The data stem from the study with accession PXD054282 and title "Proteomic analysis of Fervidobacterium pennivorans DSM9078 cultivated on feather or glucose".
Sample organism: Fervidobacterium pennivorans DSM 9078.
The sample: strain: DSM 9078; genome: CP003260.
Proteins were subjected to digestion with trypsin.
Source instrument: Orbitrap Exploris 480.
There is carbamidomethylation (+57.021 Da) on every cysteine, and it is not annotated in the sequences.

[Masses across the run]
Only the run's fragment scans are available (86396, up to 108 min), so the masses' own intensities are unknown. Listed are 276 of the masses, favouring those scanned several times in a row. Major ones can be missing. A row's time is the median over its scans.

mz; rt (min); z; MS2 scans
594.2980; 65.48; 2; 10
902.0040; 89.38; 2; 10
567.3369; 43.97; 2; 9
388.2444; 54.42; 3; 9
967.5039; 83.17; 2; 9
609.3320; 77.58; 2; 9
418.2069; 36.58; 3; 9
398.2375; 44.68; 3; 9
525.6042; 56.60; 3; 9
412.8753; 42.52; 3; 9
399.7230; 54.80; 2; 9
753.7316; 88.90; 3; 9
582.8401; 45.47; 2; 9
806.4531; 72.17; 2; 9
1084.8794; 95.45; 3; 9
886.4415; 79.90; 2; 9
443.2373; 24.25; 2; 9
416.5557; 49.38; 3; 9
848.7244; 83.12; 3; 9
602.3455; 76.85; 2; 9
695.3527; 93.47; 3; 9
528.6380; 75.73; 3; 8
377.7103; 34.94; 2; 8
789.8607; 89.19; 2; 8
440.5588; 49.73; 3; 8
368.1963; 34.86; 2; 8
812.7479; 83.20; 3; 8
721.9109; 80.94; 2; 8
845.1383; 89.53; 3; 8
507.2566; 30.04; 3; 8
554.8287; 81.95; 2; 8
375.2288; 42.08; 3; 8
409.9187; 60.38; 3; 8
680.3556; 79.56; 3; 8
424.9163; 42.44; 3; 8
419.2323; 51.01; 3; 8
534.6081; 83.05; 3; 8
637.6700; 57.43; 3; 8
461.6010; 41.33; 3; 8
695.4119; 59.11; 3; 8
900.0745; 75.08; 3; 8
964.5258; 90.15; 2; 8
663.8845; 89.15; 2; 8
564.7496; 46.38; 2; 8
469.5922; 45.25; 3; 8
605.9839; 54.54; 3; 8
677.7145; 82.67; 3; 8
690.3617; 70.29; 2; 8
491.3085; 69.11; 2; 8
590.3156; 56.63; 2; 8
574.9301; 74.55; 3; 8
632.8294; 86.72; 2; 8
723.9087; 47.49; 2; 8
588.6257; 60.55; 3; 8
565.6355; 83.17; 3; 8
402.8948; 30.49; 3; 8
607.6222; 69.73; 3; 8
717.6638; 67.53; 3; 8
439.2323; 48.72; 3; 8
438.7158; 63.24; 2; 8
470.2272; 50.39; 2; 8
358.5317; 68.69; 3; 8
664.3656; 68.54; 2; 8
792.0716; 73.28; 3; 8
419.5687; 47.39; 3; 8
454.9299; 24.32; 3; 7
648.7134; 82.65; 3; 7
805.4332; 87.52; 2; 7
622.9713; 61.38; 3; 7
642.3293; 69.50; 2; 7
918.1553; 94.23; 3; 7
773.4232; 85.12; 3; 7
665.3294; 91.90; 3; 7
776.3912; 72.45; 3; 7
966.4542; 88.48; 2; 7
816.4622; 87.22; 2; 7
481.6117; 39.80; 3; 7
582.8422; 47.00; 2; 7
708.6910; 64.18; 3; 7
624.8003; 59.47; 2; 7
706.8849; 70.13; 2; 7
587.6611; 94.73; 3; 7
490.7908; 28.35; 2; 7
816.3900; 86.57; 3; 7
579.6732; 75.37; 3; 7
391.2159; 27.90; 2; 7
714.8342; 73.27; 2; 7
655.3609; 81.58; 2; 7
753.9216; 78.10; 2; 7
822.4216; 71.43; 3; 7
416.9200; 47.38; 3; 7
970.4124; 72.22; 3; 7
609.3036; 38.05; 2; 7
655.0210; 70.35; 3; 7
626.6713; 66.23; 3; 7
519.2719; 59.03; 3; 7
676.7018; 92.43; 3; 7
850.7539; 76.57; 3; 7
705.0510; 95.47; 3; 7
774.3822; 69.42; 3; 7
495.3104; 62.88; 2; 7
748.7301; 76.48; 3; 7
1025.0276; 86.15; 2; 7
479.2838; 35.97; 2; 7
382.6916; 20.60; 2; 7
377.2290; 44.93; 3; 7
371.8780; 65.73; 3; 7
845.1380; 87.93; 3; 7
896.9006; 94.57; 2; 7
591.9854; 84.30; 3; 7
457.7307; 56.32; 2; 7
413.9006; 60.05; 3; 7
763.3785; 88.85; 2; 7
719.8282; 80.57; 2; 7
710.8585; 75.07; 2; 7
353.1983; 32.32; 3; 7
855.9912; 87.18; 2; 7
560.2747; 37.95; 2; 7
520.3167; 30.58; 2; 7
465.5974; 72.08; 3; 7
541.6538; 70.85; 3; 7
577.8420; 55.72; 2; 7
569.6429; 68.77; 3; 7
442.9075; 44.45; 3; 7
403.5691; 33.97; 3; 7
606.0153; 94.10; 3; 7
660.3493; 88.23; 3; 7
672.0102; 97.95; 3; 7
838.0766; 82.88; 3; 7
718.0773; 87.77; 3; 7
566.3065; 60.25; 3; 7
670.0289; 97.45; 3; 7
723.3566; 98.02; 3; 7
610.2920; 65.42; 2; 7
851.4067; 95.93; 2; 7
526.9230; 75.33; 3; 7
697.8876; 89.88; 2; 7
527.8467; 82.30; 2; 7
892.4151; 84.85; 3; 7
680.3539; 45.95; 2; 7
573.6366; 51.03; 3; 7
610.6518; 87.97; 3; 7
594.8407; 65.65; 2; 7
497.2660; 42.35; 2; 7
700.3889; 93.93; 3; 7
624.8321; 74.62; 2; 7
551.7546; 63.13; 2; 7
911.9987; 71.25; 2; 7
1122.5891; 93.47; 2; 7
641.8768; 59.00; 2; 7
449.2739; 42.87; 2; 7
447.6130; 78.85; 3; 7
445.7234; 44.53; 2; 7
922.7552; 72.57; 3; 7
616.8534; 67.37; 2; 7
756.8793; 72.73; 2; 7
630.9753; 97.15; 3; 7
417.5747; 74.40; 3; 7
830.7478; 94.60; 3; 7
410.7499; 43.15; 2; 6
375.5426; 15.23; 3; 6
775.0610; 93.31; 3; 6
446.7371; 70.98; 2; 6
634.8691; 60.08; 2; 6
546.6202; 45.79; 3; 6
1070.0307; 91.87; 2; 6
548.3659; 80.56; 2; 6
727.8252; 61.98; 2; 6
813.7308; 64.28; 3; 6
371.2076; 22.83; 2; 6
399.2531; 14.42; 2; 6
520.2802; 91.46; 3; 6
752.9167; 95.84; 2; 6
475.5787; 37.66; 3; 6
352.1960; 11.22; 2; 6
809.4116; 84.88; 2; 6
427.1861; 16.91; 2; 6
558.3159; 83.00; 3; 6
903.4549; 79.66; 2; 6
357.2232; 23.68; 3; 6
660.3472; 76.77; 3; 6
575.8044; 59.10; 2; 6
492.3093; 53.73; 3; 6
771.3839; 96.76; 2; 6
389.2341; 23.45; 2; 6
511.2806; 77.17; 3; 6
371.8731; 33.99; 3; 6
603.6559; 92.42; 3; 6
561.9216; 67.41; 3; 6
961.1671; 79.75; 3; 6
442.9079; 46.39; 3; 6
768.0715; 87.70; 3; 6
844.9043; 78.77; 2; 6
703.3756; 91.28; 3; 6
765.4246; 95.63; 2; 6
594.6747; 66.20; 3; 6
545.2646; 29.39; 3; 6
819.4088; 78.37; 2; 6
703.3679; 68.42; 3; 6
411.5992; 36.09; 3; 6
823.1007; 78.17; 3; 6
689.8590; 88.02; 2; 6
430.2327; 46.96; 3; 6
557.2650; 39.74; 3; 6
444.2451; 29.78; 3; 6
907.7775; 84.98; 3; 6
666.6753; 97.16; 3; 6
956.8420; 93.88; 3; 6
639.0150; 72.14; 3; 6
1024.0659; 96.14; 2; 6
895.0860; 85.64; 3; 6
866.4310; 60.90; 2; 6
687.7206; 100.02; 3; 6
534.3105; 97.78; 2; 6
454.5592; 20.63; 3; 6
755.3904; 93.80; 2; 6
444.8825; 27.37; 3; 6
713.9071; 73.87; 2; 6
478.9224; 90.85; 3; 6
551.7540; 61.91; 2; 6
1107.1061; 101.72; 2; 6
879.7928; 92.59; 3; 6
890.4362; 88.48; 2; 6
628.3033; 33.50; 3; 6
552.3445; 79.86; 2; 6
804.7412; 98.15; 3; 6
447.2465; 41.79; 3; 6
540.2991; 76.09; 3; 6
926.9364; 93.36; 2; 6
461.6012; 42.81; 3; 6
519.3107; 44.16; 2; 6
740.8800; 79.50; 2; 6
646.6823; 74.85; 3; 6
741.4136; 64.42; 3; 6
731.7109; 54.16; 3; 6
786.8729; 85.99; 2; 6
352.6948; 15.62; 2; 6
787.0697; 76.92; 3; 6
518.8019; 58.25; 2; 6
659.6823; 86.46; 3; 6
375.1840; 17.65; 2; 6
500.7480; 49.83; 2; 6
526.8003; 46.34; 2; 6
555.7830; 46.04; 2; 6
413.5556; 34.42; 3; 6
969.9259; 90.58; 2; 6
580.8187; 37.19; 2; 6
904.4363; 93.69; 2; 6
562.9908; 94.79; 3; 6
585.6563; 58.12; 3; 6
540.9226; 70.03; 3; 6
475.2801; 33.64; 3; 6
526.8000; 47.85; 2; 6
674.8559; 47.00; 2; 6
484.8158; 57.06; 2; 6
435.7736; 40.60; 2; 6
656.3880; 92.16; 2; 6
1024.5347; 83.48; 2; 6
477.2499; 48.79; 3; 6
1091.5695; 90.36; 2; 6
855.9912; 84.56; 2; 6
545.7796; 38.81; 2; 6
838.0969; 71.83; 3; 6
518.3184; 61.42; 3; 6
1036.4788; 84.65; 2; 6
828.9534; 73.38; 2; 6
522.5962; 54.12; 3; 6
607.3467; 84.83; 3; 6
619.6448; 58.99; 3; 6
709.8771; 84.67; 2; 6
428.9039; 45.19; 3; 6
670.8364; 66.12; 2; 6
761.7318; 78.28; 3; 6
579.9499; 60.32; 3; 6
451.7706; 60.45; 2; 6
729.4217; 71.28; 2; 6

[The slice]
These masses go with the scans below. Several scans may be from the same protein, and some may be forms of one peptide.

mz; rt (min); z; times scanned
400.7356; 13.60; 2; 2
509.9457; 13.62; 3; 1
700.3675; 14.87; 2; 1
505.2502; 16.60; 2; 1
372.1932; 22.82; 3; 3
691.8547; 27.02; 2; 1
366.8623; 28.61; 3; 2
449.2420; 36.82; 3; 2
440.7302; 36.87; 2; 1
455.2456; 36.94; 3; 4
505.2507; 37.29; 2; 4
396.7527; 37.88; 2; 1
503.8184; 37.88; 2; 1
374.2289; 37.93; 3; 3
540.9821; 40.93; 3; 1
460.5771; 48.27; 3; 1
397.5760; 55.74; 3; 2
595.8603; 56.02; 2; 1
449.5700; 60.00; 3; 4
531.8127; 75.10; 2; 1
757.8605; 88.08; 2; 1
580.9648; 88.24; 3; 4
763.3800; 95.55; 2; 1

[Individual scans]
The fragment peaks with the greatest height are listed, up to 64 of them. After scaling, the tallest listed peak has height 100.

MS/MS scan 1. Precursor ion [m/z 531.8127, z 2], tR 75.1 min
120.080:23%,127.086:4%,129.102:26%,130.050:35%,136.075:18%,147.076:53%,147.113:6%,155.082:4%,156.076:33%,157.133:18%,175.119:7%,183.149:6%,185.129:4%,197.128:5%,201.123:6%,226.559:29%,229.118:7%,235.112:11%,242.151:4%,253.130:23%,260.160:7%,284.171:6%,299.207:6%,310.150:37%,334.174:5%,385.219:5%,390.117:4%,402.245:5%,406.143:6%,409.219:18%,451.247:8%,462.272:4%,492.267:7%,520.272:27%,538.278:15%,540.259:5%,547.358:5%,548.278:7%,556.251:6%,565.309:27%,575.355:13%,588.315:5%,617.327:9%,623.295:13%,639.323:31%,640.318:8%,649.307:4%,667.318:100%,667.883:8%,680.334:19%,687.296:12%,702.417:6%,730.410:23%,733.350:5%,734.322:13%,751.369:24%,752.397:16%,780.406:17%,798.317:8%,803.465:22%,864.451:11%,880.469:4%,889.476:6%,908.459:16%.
What it could be:
* KGIYIIDLQ (confidence 0.99)
From: Small ribosomal subunit protein uS2 (rpsB, H9UEI6)
Fragment matches: y1-NH3 130.050, immonium Y 136.075, y1 147.076, y2-H2O 242.151, y2 260.160, b3 299.207, b4 462.272, a5 547.358, b5 575.355, b7 803.465

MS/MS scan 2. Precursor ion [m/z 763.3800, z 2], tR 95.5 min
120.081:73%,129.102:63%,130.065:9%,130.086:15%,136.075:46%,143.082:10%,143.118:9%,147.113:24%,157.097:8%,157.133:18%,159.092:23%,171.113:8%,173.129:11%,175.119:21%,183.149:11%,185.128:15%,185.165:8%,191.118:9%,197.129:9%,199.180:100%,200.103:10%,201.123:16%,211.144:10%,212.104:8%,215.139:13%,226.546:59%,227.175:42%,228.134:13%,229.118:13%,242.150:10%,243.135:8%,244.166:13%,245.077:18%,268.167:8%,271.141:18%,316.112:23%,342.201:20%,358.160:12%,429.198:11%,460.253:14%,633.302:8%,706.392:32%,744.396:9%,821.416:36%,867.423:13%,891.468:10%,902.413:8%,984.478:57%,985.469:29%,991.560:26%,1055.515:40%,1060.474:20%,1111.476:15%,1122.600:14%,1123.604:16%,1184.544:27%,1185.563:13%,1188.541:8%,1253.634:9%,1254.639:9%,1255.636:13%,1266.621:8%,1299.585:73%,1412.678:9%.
What it could be:
* LLDEAYDFVRDVA (confidence 0.99)
From: Small ribosomal subunit protein uS2 (rpsB, H9UEI6)
Fragment matches: immonium F 120.081, immonium Y 136.075, y2-H2O 171.113, a2 199.180, int(LD-CO) 201.123, b2 227.175, int(LD) 229.118, int(DE) 245.077, int(DEA) 316.112, b3 342.201, int(LDE) 358.160, int(LDEA) 429.198, y4 460.253, y6 706.392, y7 821.416, y8 984.478, y9 1055.515, y10 1184.544, y11 1299.585, y12 1412.678

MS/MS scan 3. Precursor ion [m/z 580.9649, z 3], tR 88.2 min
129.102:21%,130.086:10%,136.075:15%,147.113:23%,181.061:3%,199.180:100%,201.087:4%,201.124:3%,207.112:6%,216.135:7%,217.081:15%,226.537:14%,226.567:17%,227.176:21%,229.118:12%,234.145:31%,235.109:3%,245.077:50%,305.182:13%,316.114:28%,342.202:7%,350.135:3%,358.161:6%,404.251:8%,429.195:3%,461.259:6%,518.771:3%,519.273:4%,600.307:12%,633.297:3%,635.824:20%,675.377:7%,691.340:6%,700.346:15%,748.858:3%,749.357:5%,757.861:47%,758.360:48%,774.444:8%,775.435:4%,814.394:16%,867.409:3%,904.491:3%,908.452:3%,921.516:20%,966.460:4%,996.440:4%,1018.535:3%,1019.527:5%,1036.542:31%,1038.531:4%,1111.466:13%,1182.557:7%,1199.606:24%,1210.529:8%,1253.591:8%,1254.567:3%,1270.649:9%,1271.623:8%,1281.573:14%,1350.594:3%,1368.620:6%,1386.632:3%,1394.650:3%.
Compared with scan 2, the neutral mass is about 215.13 Da heavier. Shared peaks include that scan's b2 and b3. Moved by the same mass: that scan's y4 to 675.377 (y6 here), y6 to 921.516 (y8 here), y7 to 1036.542 (y9 here), y8 to 1199.606 (y10 here), y9 to 1270.649 (y11 here).
What it could be:
* LLDEAYDFVRDVASK (confidence 0.99)
From: Small ribosomal subunit protein uS2 (rpsB, H9UEI6)
Fragment matches: y1-H2O 129.102, y1-NH3 130.086, immonium Y 136.075, y1 147.113, a2 199.180, int(EA) 201.087, int(LD-CO) 201.124, int(AY-CO) 207.112, y2-H2O 216.135, int(DE-CO) 217.081, b2 227.176, int(LD) 229.118, y2 234.145, int(AY) 235.109, int(DE) 245.077, y3 305.182, int(DEA) 316.114, b3 342.202, int(AYD) 350.135, int(LDE) 358.161, y4 404.251, int(LDEA) 429.195, y8++ 461.259, y9++ 518.771, y5 519.273, y10++ 600.307, y11++ 635.824, y6 675.377, y12-H2O++ 691.340, y12++ 700.346, y13-H2O++ 748.858, y13-H2O++ isotope 749.357, y13++ 757.861, y13++ isotope 758.360, y7 774.444, y14++ 814.394, y8-NH3 904.491, y8 921.516, y9-H2O 1018.535, y9 1036.542, y10 1199.606, y11 1270.649

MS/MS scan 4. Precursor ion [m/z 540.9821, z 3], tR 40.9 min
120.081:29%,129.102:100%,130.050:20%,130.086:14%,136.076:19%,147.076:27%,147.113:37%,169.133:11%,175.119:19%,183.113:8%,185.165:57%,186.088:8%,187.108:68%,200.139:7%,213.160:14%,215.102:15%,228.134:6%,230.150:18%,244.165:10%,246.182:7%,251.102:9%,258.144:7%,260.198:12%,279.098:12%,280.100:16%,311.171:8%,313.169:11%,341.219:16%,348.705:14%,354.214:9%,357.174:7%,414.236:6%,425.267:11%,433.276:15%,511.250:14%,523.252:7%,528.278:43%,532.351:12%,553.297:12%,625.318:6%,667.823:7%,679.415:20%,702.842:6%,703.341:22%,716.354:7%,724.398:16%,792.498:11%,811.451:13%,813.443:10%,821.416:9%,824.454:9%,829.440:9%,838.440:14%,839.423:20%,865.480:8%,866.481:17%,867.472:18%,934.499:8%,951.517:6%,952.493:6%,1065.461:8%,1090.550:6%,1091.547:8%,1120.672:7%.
What it could be:
* DVASKGGTILFVGTKK (confidence 0.99)
From: Small ribosomal subunit protein uS2 (rpsB, H9UEI6)
Fragment matches: immonium F 120.081, y1-H2O 129.102, y1-NH3 130.086, y1 147.113, a2 187.108, b2 215.102, a3 258.144, y4 433.276, y6 679.415, b8 716.354, y7 792.498, b9 829.440, y11 1120.672

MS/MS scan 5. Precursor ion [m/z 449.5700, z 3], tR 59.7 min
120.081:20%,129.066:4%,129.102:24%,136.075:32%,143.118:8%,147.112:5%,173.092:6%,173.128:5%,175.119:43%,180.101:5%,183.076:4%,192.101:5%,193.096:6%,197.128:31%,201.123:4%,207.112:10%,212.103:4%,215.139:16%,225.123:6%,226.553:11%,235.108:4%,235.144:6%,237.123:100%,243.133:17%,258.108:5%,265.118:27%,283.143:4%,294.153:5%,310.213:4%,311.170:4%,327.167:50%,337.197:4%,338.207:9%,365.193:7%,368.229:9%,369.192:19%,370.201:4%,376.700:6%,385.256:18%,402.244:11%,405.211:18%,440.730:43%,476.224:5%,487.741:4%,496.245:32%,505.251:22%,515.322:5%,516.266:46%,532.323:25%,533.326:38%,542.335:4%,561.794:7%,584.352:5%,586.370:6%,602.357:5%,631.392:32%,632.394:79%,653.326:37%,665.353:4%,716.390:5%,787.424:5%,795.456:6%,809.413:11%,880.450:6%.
What it could be:
* (-17.03)-QLLEAGVHFGHR (confidence 0.99)
From: Small ribosomal subunit protein uS2 (rpsB, H9UEI6)
Fragment matches: immonium F 120.081, int(AG) 129.066, y1 175.119, a2 197.128, b2-H2O 207.112, int(LE-CO) 215.139, b2 225.123, int(LE) 243.133, int(EAG) 258.108, int(GVH) 294.153, a3 310.213, y5++ 327.167, b3 338.207, int(AGVH) 365.193, y6++ 376.700, y7++ 405.211, y8++ 440.730, y9-H2O++ 496.245, y9++ 505.251, y4 516.266, y10++ 561.794, y5 653.326, y7 809.413, y8 880.450

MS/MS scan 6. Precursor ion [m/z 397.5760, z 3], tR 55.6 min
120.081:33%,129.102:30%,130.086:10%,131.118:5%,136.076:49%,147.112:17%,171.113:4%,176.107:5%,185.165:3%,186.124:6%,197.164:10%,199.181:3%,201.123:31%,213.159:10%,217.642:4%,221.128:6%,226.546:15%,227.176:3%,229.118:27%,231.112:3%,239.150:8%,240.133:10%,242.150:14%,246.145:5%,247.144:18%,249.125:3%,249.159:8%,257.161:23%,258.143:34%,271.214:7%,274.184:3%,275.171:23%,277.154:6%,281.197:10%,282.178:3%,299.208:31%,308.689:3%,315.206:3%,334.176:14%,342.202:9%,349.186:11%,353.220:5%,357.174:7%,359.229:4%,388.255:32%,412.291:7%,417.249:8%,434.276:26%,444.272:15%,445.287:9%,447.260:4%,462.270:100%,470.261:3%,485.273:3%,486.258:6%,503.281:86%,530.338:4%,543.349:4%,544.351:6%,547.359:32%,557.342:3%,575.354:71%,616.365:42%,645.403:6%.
Compared with scan 1, the neutral mass is about 128.10 Da heavier. Shared peaks include that scan's b3, b4 and b5. Moved by the same mass: scan 1's y1 to 275.171 (y2 here), y2 to 388.255 (y3 here).
What it could be:
* KGIYIIDLQK (confidence 0.99)
From: Small ribosomal subunit protein uS2 (rpsB, H9UEI6)
Fragment matches: y1-H2O 129.102, y1-NH3 130.086, immonium Y 136.076, y1 147.112, int(GI) 171.113, b2 186.124, int(II-CO) 199.181, int(ID-CO) 201.123, int(II) 227.176, int(ID) 229.118, int(LQ) 242.150, int(IY-CO) 249.159, y2-H2O 257.161, y2-NH3 258.143, a3 271.214, y2 275.171, int(IY) 277.154, b3-H2O 281.197, b3-NH3 282.178, b3 299.208, y5++ 308.689, int(GIY) 334.176, int(IID) 342.202, int(DLQ) 357.174, y3 388.255, a4 434.276, int(GIYI) 447.260, b4 462.270, int(IDLQ) 470.261, y4-H2O 485.273, y4-NH3 486.258, y4 503.281, a5 547.359, b5-H2O 557.342, b5 575.354, y5 616.365

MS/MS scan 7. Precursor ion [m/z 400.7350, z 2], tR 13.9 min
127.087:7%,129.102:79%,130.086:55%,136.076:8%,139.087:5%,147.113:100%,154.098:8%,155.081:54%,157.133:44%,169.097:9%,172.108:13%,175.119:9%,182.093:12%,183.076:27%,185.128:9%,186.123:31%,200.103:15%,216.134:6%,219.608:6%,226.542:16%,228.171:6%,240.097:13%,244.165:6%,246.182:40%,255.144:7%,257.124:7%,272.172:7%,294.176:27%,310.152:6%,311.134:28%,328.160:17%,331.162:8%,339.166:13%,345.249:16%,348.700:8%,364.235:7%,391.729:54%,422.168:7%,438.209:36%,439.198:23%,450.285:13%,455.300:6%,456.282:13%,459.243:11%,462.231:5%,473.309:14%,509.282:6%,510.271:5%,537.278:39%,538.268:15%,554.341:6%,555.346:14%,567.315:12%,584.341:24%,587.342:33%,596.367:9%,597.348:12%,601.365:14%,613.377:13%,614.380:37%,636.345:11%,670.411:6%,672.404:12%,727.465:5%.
What it could be:
* QAQQVVK (confidence 0.99)
From: Small ribosomal subunit protein uS2 (rpsB, H9UEI6)
Fragment matches: y1-H2O 129.102, y1-NH3 130.086, y1 147.113, a2 172.108, b2-H2O 182.093, b2-NH3 183.076, b2 200.103, y2-H2O 228.171, y2 246.182, int(QQ) 257.124, b3-H2O 310.152, b3-NH3 311.134, b3 328.160, y3 345.249, precursor-H2O++ 391.729, b4-H2O 438.209, b4-NH3 439.198, y4-H2O 455.300, y4-NH3 456.282, y4 473.309, b5-H2O 537.278, b5-NH3 538.268, y5-NH3 584.341, y5 601.365, b6-H2O 636.345, y6 672.404

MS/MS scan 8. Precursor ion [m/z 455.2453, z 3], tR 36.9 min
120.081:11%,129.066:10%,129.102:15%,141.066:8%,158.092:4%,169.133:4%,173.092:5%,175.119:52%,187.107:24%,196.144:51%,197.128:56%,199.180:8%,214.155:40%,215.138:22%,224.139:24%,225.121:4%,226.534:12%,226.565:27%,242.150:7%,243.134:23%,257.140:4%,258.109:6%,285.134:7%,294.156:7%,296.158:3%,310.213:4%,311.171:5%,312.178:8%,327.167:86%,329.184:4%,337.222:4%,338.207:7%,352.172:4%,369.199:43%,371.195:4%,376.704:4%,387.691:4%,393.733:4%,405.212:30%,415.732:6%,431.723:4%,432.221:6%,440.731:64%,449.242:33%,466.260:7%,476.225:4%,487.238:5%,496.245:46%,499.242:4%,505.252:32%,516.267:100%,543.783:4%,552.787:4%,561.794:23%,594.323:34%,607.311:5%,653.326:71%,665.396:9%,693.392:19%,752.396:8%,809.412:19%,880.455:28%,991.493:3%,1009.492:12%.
Compared with scan 5, the neutral mass is about 17.03 Da heavier. Recurring here: that scan's y5++, y6++, y7, y7++, y8, y8++, y9++ and y10++. Moved by the same mass: scan 5's b2 to 242.150.
What it could be:
* QLLEAGVHFGHR (confidence 0.99)
From: Small ribosomal subunit protein uS2 (rpsB, H9UEI6)
Fragment matches: immonium F 120.081, int(AG) 129.066, y1-NH3 158.092, y1 175.119, a2 214.155, int(LE-CO) 215.138, b2-H2O 224.139, b2-NH3 225.121, b2 242.150, int(LE) 243.134, int(HF-CO) 257.140, int(EAG) 258.109, int(HF) 285.134, int(GVH) 294.156, y2 312.178, y5++ 327.167, b3-H2O 337.222, b3-NH3 338.207, y3-NH3 352.172, y3 369.199, int(LEAG) 371.195, y6++ 376.704, y7++ 405.212, b8-H2O++ 415.732, y8-NH3++ 432.221, y8++ 440.731, precursor-H2O+++ 449.242, y9-H2O++ 496.245, y4-NH3 499.242, y9++ 505.252, y4 516.267, y10-H2O++ 552.787, y10++ 561.794, b6-H2O 594.323, y5 653.326, b7-H2O 693.392, y6 752.396, y7 809.412, y8 880.455, y9-H2O 991.493, y9 1009.492

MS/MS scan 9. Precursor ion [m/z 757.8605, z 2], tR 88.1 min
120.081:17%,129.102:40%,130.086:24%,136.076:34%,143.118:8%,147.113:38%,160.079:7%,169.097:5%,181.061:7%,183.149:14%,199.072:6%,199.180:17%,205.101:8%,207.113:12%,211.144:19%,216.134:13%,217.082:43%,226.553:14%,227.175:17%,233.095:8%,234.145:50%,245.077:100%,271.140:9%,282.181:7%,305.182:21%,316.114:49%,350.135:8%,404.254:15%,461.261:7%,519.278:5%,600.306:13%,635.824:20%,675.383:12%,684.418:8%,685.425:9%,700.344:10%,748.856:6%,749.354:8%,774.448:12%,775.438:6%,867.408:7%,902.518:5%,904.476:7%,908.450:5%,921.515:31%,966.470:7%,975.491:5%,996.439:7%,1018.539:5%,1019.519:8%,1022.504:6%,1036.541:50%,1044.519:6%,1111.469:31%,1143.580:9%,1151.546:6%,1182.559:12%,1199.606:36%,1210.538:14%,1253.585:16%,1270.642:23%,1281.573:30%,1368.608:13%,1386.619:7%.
Compared with scan 3, this peptide measures about 226.17 Da lighter. Recurring here: scan 3's y8, y8++, y9, y10, y10++, y11, y11++ and y12++.
What it could be:
* DEAYDFVRDVASK (confidence 0.99)
From: Small ribosomal subunit protein uS2 (rpsB, H9UEI6)
Fragment matches: immonium F 120.081, y1-H2O 129.102, y1-NH3 130.086, immonium Y 136.076, y1 147.113, y2-H2O 216.134, a2 217.082, y2 234.145, b2 245.077, y3 305.182, b3 316.114, int(AYD) 350.135, y4 404.254, y8++ 461.261, y5 519.278, y10++ 600.306, y11++ 635.824, y6 675.383, y12++ 700.344, precursor-H2O++ 748.856, precursor-NH3++ 749.354, y7 774.448, y8 921.515, b8 996.439, y9-H2O 1018.539, y9-NH3 1019.519, y9 1036.541, b9 1111.469, y10 1199.606, b10 1210.538, a11 1253.585, y11 1270.642, b11 1281.573, b12 1368.608

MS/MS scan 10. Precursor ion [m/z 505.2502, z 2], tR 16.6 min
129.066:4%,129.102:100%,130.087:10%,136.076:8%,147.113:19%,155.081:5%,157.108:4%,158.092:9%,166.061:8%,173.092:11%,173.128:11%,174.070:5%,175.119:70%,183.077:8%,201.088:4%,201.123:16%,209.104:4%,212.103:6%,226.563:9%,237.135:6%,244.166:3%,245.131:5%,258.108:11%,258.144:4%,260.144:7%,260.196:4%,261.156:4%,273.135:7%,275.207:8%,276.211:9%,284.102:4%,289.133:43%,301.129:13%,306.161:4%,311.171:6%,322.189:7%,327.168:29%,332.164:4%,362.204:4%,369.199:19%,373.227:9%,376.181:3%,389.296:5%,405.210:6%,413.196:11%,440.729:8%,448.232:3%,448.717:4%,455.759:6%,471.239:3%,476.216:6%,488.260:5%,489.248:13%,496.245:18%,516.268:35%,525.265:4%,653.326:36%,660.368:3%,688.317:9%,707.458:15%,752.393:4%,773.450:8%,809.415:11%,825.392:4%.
Relative to scan 8, this peptide measures about 354.23 Da lighter. Recurring here: that scan's y3, y4, y5, y5++, y6, y7, y7++ and y8++.
What it could be:
* EAGVHFGHR (confidence 0.99)
From: Small ribosomal subunit protein uS2 (rpsB, H9UEI6)
Fragment matches: y1-H2O 157.108, y1-NH3 158.092, a2 173.092, y1 175.119, b2-H2O 183.077, b2 201.088, b3 258.108, y5++ 327.168, y3 369.199, y7++ 405.210, y8++ 440.729, precursor-H2O++ 496.245, y4 516.268, y5 653.326, y6 752.393, y7 809.415

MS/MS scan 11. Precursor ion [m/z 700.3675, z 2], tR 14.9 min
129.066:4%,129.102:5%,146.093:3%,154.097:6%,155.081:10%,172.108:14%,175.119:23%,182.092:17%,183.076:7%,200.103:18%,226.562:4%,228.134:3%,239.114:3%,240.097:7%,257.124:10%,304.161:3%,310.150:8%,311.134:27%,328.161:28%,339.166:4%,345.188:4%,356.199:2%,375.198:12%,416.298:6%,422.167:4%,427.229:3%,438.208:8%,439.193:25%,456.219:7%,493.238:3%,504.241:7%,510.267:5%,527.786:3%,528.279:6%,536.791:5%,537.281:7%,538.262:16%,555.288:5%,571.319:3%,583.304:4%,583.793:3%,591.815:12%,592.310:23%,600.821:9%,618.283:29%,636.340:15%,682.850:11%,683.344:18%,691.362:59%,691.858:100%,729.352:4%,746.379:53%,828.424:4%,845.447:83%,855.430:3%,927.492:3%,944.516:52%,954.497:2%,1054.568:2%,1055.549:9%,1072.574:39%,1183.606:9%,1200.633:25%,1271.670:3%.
Relative to scan 7, the neutral mass is about 599.26 Da heavier. Shared peaks include that scan's b2 and b3. Moved by the same mass: that scan's y1 to 746.379 (y6 here), y2 to 845.447 (y7 here), y3 to 944.516 (y8 here), y4 to 1072.574 (y9 here), y5 to 1200.633 (y10 here).
What it could be:
* QAQQVVKNEAER (confidence 0.99)
From: Small ribosomal subunit protein uS2 (rpsB, H9UEI6)
Fragment matches: a2 172.108, y1 175.119, b2-H2O 182.092, b2-NH3 183.076, b2 200.103, int(QV) 228.134, int(QQ) 257.124, y2 304.161, b3-H2O 310.150, b3-NH3 311.134, b3 328.161, y3 375.198, int(AQQV) 427.229, b4-H2O 438.208, b4-NH3 439.193, b4 456.219, y4 504.241, y9-H2O++ 527.786, y9-NH3++ 528.279, y9++ 536.791, b5-H2O 537.281, b5-NH3 538.262, b5 555.288, y10-H2O++ 591.815, y10-NH3++ 592.310, y10++ 600.821, y5 618.283, y11++ 636.340, precursor-H2O++ 691.362, precursor-NH3++ 691.858, y6-NH3 729.352, y6 746.379, y7-NH3 828.424, y7 845.447, y8-NH3 927.492, y8 944.516, y9-H2O 1054.568, y9-NH3 1055.549, y9 1072.574, y10-NH3 1183.606, y10 1200.633, y11 1271.670

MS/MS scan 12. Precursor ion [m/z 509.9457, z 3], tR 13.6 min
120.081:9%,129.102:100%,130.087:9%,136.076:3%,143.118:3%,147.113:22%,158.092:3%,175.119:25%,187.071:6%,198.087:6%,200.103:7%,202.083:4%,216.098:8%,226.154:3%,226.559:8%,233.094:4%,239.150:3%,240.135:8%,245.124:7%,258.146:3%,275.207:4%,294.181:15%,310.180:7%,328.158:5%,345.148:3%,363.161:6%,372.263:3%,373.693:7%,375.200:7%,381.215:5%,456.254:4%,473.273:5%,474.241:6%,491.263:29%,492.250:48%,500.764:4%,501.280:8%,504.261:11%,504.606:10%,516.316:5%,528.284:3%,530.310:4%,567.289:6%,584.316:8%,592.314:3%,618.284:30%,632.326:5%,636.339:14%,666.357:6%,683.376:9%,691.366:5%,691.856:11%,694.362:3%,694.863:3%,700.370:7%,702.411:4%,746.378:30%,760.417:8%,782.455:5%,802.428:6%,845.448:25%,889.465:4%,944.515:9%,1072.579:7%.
Compared with scan 11, this peptide measures about 128.09 Da heavier. Shared peaks include scan 11's y1, y3, y5, y6, y7, y8, y9 and y11++. Shifted by that mass: that scan's b3 to 456.254 (b4 here), b4 to 584.316 (b5 here), b5 to 683.376 (b6 here).
What it could be:
* KQAQQVVKNEAER (confidence 0.99)
From: Small ribosomal subunit protein uS2 (rpsB, H9UEI6)
Fragment matches: b2-H2O++ 120.081, y1-NH3 158.092, y1 175.119, b2-H2O 239.150, b2-NH3 240.135, y6++ 373.693, y3 375.200, b4 456.254, y9-NH3++ 528.284, b5-NH3 567.289, b5 584.316, y10-NH3++ 592.314, y5 618.284, y11++ 636.339, b6-NH3 666.357, b6 683.376, y12-H2O++ 691.366, y12-NH3++ 691.856, y12++ 700.370, y6 746.378, b7 782.455, y7 845.448, y8 944.515, y9 1072.579

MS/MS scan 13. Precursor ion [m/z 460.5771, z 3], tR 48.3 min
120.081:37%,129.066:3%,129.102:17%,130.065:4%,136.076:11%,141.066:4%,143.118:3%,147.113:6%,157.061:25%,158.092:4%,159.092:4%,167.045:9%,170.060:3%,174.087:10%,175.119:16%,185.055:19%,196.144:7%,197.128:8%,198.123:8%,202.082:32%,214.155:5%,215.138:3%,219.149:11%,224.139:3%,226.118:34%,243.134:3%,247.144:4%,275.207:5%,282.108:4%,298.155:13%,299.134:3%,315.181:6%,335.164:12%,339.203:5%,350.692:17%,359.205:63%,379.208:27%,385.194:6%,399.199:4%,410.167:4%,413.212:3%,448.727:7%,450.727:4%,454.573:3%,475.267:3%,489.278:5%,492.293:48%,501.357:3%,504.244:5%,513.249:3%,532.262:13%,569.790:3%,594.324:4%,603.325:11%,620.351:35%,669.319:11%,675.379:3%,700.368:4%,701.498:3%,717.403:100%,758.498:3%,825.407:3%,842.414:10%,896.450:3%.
Compared with scan 8, this peptide measures about 16.00 Da heavier. Recurring here: scan 8's y1. Moved by the same mass, divided by the ion's charge: that scan's y3 to 385.194, y4 to 532.262, y5 to 669.319, y5++ to 335.164, y7 to 825.407.
What it could be:
* QLLEAGVHFGH(+15.99)R (confidence 0.75)
From: Small ribosomal subunit protein uS2 (rpsB, H9UEI6), if the peptide is right
Fragment matches: immonium F 120.081, y1-NH3 158.092, y1 175.119, a2 214.155, b2-H2O 224.139, y5++ 335.164, y3 385.194, y7++ 413.212, y8++ 448.727, precursor-H2O+++ 454.573, y9-H2O++ 504.244, y9++ 513.249, y4 532.262, y10++ 569.790, b6-H2O 594.324, y5 669.319, y7 825.407, y8 896.450

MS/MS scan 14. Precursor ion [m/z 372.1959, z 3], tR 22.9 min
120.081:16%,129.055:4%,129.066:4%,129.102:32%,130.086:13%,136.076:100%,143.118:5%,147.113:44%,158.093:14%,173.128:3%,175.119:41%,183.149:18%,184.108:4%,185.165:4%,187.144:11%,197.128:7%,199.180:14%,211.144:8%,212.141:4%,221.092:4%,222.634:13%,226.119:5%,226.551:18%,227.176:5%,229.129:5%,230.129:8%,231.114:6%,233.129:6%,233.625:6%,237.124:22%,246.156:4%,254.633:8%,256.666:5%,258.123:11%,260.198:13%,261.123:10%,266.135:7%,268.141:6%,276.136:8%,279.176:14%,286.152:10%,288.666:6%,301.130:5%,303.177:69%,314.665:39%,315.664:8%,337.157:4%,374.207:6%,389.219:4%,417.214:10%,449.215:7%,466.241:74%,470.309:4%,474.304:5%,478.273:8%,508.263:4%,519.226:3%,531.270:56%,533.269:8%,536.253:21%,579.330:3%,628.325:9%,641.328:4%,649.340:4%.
What it could be:
* M(+15.99)KPYIYGAR (confidence 0.98)
From: Small ribosomal subunit protein uS2 (rpsB, H9UEI6)
Fragment matches: int(GA) 129.066, immonium Y 136.076, y1-NH3 158.093, y1 175.119, b2-CH4SO 212.141, int(YG) 221.092, y2-NH3 229.129, int(PY-CO) 233.129, y4++ 233.625, y2 246.156, int(PY) 261.123, b2 276.136, y3-NH3 286.152, y3 303.177, int(PYI) 374.207, int(KPY) 389.219, y4-NH3 449.215, y4 466.241, b4-NH3 519.226, b4 536.253, y5 579.330, b5 649.340

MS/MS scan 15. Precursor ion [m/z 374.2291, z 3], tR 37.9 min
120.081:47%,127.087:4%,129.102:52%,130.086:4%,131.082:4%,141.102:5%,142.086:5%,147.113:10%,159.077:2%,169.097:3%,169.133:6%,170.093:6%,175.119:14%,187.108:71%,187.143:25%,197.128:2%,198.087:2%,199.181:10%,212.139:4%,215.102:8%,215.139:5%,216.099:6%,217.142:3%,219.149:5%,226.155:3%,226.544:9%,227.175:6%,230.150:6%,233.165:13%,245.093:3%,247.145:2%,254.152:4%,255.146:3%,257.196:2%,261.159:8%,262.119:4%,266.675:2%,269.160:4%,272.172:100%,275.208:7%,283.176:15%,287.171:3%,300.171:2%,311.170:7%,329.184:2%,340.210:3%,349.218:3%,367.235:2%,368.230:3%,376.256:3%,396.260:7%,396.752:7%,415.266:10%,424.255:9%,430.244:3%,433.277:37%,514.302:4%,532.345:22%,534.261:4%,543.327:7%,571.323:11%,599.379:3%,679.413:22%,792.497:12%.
Compared with scan 4, this peptide measures about 500.26 Da lighter. Recurring here: that scan's y1, y4, y6 and y7. Shifted by that mass: that scan's b8 to 216.099 (b3 here), b9 to 329.184 (b4 here).
What it could be:
* GGTILFVGTKK (confidence 0.99)
From: Small ribosomal subunit protein uS2 (rpsB, H9UEI6)
Fragment matches: immonium F 120.081, y1-H2O 129.102, y1-NH3 130.086, y1 147.113, b3-H2O 198.087, b3 216.099, y4++ 217.142, y2-H2O 257.196, y5++ 266.675, int(GTK-H2O) 269.160, y2 275.208, int(GTK) 287.171, b4-H2O 311.170, b4 329.184, y6++ 340.210, y3 376.256, y7++ 396.752, y4-H2O 415.266, b5-H2O 424.255, y4 433.277, y5 532.345, b6-H2O 571.323, y6 679.413, y7 792.497

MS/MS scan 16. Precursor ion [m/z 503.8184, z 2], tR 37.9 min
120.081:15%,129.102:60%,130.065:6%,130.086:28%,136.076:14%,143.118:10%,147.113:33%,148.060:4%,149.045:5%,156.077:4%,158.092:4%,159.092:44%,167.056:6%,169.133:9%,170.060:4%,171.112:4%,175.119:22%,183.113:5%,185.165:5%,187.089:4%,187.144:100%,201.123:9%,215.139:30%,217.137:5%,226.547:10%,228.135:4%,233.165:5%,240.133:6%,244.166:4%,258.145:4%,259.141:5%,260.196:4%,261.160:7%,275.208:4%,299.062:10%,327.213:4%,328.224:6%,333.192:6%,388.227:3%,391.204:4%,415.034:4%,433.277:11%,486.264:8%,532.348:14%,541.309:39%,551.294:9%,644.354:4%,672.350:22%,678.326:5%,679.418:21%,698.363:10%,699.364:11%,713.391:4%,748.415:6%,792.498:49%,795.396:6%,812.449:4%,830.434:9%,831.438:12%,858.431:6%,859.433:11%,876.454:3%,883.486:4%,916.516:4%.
Compared with scan 15, the neutral mass is about 114.04 Da lighter. Shared peaks include scan 15's y1, y2, y4, y5, y6 and y7. Shifted by that mass: scan 15's b4 to 215.139 (b2 here).
What it could be:
* TILFVGTKK (confidence 0.99)
From: Small ribosomal subunit protein uS2 (rpsB, H9UEI6)
Fragment matches: immonium F 120.081, y1-H2O 129.102, y1-NH3 130.086, y1 147.113, a2 187.144, b2 215.139, int(VGT-H2O) 240.133, int(VGT) 258.145, y2 275.208, b3 328.224, y4 433.277, y5 532.348, y6 679.418, y7 792.498

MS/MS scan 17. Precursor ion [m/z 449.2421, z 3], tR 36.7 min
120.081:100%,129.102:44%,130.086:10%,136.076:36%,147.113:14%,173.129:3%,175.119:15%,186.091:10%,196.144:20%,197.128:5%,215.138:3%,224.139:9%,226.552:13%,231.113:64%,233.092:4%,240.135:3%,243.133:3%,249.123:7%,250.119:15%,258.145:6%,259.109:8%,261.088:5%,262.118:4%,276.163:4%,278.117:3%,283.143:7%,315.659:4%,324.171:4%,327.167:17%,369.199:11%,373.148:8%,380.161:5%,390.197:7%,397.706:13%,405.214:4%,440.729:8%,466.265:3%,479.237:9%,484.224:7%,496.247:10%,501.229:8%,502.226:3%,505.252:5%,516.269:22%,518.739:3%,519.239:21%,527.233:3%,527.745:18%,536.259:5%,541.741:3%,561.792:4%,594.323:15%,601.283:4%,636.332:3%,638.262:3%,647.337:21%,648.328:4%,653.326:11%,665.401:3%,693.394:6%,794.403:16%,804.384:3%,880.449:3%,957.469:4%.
What it could be: unassigned

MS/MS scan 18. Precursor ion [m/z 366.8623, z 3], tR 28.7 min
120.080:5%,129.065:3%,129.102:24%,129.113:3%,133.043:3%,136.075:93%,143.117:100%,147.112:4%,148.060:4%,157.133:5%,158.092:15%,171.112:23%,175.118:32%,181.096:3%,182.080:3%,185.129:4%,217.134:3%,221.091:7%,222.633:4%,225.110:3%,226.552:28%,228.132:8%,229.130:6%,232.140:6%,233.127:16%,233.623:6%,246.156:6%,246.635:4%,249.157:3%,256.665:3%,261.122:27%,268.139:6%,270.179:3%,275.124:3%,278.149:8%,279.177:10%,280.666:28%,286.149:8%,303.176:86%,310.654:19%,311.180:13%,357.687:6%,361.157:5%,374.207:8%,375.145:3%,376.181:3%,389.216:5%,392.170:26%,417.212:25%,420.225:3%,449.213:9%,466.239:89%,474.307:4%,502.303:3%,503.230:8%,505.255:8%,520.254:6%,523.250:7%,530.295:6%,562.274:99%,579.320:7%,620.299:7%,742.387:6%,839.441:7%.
Against scan 14, this peptide measures about 16.00 Da lighter. Shared peaks include that scan's y1, y2, y3, y4, y4++ and y5. Shifted by that mass: scan 14's b4 to 520.254.
What it could be:
* MKPYIYGAR (confidence 0.99)
From: Small ribosomal subunit protein uS2 (rpsB, H9UEI6)
Fragment matches: immonium R 129.113, immonium Y 136.075, y1-NH3 158.092, y1 175.118, y4-NH3++ 225.110, y2-NH3 229.130, y4++ 233.623, y2 246.156, y3-NH3 286.149, y3 303.176, int(PYI) 374.207, int(KPY) 389.216, y7++ 420.225, y4-NH3 449.213, y4 466.239, int(KPYI) 502.303, b4-NH3 503.230, b4 520.254, y5 579.320, y6 742.387, y7 839.441

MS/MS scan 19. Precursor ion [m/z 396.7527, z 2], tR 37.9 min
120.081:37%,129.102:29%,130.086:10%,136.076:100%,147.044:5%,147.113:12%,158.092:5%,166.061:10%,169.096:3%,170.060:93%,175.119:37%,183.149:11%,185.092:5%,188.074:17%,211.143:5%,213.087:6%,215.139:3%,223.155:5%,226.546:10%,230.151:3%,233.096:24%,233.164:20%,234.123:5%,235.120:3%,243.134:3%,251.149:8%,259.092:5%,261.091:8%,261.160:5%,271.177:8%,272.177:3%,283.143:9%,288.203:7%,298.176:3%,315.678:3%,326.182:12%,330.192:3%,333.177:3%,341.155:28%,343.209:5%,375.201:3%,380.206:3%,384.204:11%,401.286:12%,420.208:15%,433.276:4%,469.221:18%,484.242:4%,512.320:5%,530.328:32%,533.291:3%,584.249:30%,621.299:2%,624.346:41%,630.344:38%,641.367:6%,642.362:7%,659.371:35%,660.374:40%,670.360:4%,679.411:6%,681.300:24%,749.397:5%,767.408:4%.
Relative to scan 16, this peptide measures about 214.13 Da lighter. Recurring here: that scan's y1, y4 and y6.
What it could be:
* LFVGTKK (confidence 0.50)
From: Small ribosomal subunit protein uS2 (rpsB, H9UEI6), if the peptide is right
Fragment matches: immonium F 120.081, y1-H2O 129.102, y1-NH3 130.086, y1 147.113, a2 233.164, b2 261.160, y4 433.276, y6 679.411

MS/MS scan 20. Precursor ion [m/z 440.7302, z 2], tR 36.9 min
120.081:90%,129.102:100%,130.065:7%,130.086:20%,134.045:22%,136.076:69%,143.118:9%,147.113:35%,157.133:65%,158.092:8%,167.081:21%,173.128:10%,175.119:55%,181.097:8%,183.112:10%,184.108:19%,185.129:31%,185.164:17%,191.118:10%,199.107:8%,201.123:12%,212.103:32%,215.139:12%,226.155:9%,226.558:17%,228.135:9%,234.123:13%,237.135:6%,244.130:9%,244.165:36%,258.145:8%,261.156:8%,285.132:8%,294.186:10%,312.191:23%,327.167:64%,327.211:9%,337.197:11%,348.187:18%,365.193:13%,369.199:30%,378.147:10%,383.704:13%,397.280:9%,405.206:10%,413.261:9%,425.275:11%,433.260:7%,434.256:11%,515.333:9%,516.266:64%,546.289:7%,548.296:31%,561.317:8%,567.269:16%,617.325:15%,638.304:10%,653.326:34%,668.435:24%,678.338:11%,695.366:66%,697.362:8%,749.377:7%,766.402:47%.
Relative to scan 10, this peptide measures about 129.04 Da lighter. Shared peaks include scan 10's y1, y3, y4, y5 and y5++.
What it could be:
* AGVHFGHR (confidence 0.98)
From: Small ribosomal subunit protein uS2 (rpsB, H9UEI6)
Fragment matches: immonium F 120.081, y1-NH3 158.092, y1 175.119, b3 228.135, y5++ 327.167, a4 337.197, b4 365.193, y3 369.199, y4 516.266, y5 653.326

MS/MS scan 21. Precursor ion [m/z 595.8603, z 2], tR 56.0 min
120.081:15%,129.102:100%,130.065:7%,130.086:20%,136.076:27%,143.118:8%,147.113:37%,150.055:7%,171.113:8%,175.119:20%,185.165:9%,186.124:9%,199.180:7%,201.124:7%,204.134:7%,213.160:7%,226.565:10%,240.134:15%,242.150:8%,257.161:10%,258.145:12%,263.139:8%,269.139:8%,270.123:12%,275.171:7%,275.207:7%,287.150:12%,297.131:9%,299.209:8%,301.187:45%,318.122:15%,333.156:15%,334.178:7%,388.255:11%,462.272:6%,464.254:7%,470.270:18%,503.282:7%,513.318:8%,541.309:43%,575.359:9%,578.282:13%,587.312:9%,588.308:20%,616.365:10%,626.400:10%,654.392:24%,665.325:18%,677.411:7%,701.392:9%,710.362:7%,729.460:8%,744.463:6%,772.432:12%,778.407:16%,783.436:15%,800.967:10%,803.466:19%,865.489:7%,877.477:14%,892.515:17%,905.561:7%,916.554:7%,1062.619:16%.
Same neutral mass as scan 6, at another charge and at about the same time. The peaks in common include that scan's b3, b4, b5, y1, y2, y3, y4 and y5.
What it could be:
* KGIYIIDLQK (confidence 0.99)
From: Small ribosomal subunit protein uS2 (rpsB, H9UEI6)
Fragment matches: y1-H2O 129.102, y1-NH3 130.086, immonium Y 136.076, y1 147.113, b2 186.124, y2-H2O 257.161, y2-NH3 258.145, y2 275.171, b3 299.209, int(GIY) 334.178, y3 388.255, b4 462.272, y4 503.282, b5 575.359, y5 616.365, b7 803.466, y7 892.515, b8 916.554, y9 1062.619
Probable co-eluting peptide: QWVISNYPGK/2 at m/z 596.31, with y2 204.134, y3 301.187, y4 464.254, y6 665.325, y7 778.407, y8 877.477

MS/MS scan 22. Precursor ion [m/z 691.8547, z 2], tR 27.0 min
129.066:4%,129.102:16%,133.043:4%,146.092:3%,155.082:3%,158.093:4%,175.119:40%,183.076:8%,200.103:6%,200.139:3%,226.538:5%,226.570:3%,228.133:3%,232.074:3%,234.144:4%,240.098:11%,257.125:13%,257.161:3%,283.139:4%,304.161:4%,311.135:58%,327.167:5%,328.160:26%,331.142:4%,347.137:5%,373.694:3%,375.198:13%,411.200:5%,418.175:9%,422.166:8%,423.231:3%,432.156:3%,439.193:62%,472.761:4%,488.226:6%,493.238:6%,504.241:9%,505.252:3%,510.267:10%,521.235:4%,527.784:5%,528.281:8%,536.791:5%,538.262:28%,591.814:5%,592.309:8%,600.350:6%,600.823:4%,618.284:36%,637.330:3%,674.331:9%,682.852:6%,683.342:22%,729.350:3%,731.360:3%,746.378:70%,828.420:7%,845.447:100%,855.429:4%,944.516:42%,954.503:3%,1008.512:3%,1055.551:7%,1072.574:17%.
Relative to scan 11, this peptide measures about 17.03 Da lighter. Recurring here: that scan's y4, y5, y6, y7, y8, y9, y9++ and y10++. Shifted by that mass: scan 11's b2 to 183.076, b3 to 311.135, b4 to 439.193, b5 to 538.262.
What it could be:
* (-17.03)-QAQQVVKNEAER (confidence 0.99)
From: Small ribosomal subunit protein uS2 (rpsB, H9UEI6)
Fragment matches: a2 155.082, y1-NH3 158.093, y1 175.119, b2 183.076, int(AQ) 200.103, int(QV-CO) 200.139, int(QV) 228.133, int(QQ) 257.125, a3 283.139, y2 304.161, b3 311.135, int(AQQ) 328.160, y6++ 373.694, y3 375.198, a4 411.200, b4-NH3 422.166, y7++ 423.231, b4 439.193, y8++ 472.761, y4 504.241, a5 510.267, b5-NH3 521.235, y9-H2O++ 527.784, y9-NH3++ 528.281, y9++ 536.791, b5 538.262, y10-H2O++ 591.814, y10-NH3++ 592.309, y10++ 600.823, y5 618.284, b6 637.330, precursor-H2O++ 682.852, precursor-NH3++ 683.342, y6-NH3 729.350, y6 746.378, y7-NH3 828.420, y7 845.447, y8 944.516, b9 1008.512, y9-NH3 1055.551, y9 1072.574

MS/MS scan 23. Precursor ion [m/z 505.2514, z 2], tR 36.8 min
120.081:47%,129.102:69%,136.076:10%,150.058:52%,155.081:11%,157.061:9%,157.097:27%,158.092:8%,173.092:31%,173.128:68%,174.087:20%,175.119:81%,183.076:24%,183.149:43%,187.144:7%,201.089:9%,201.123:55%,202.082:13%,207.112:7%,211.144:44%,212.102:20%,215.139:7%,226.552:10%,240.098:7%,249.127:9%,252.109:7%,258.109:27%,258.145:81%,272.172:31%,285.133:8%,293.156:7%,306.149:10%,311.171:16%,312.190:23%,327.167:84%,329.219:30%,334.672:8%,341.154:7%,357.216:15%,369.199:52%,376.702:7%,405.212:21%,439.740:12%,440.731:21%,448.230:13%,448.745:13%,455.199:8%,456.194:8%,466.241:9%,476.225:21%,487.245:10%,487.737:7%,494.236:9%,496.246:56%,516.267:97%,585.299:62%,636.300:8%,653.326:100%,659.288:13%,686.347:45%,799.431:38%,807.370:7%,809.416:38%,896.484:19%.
The same precursor as scan 10, but 20 min later. The peaks in common include that scan's y1, y3, y4, y5, y5++, y7, y7++ and y8++.
What it could be:
* EAGVHFGHR (confidence 0.99)
From: Small ribosomal subunit protein uS2 (rpsB, H9UEI6)
Fragment matches: immonium F 120.081, int(GV-CO) 129.102, int(GV) 157.097, y1-NH3 158.092, a2 173.092, y1 175.119, b2-H2O 183.076, b2 201.089, b3-H2O 240.098, b3 258.109, int(HF) 285.133, y5++ 327.167, y3 369.199, y6++ 376.702, y7++ 405.212, y8++ 440.731, a5 466.241, b5-H2O 476.225, b5 494.236, precursor-H2O++ 496.246, y4 516.267, y5-NH3 636.300, y5 653.326, y7 809.416

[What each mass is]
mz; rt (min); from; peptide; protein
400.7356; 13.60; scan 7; QAQQVVK; rpsB
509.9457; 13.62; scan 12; KQAQQVVKNEAER; rpsB
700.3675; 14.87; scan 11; QAQQVVKNEAER; rpsB
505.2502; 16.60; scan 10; EAGVHFGHR; rpsB
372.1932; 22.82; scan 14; M(+15.99)KPYIYGAR; rpsB
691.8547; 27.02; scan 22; (-17.03)-QAQQVVKNEAER; rpsB
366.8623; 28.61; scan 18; MKPYIYGAR; rpsB
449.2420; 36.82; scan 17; no label; -
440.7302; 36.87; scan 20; AGVHFGHR; rpsB
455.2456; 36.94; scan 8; QLLEAGVHFGHR; rpsB
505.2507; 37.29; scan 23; EAGVHFGHR; rpsB
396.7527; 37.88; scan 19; LFVGTKK (uncertain); rpsB, if the peptide is right
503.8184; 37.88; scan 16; TILFVGTKK; rpsB
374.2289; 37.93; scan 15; GGTILFVGTKK; rpsB
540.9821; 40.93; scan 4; DVASKGGTILFVGTKK; rpsB
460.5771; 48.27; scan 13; QLLEAGVHFGH(+15.99)R (uncertain); rpsB, if the peptide is right
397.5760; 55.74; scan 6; KGIYIIDLQK; rpsB
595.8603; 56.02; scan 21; KGIYIIDLQK; rpsB
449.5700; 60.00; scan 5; (-17.03)-QLLEAGVHFGHR; rpsB
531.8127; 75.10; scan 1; KGIYIIDLQ; rpsB
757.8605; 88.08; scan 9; DEAYDFVRDVASK; rpsB
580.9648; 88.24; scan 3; LLDEAYDFVRDVASK; rpsB
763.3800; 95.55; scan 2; LLDEAYDFVRDVA; rpsB

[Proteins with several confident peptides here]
- Scans 1, 2, 3, 4, 5, 6, 7, 8, 9, 10, 11, 12, 14, 15, 16, 18, 20, 21, 22 and 23: 15 peptides of Small ribosomal subunit protein uS2 (rpsB, H9UEI6). These scans cover residues 8-19, 27-45 and 49-86 of its 258 residues. Scans 13 and 19 may belong here too.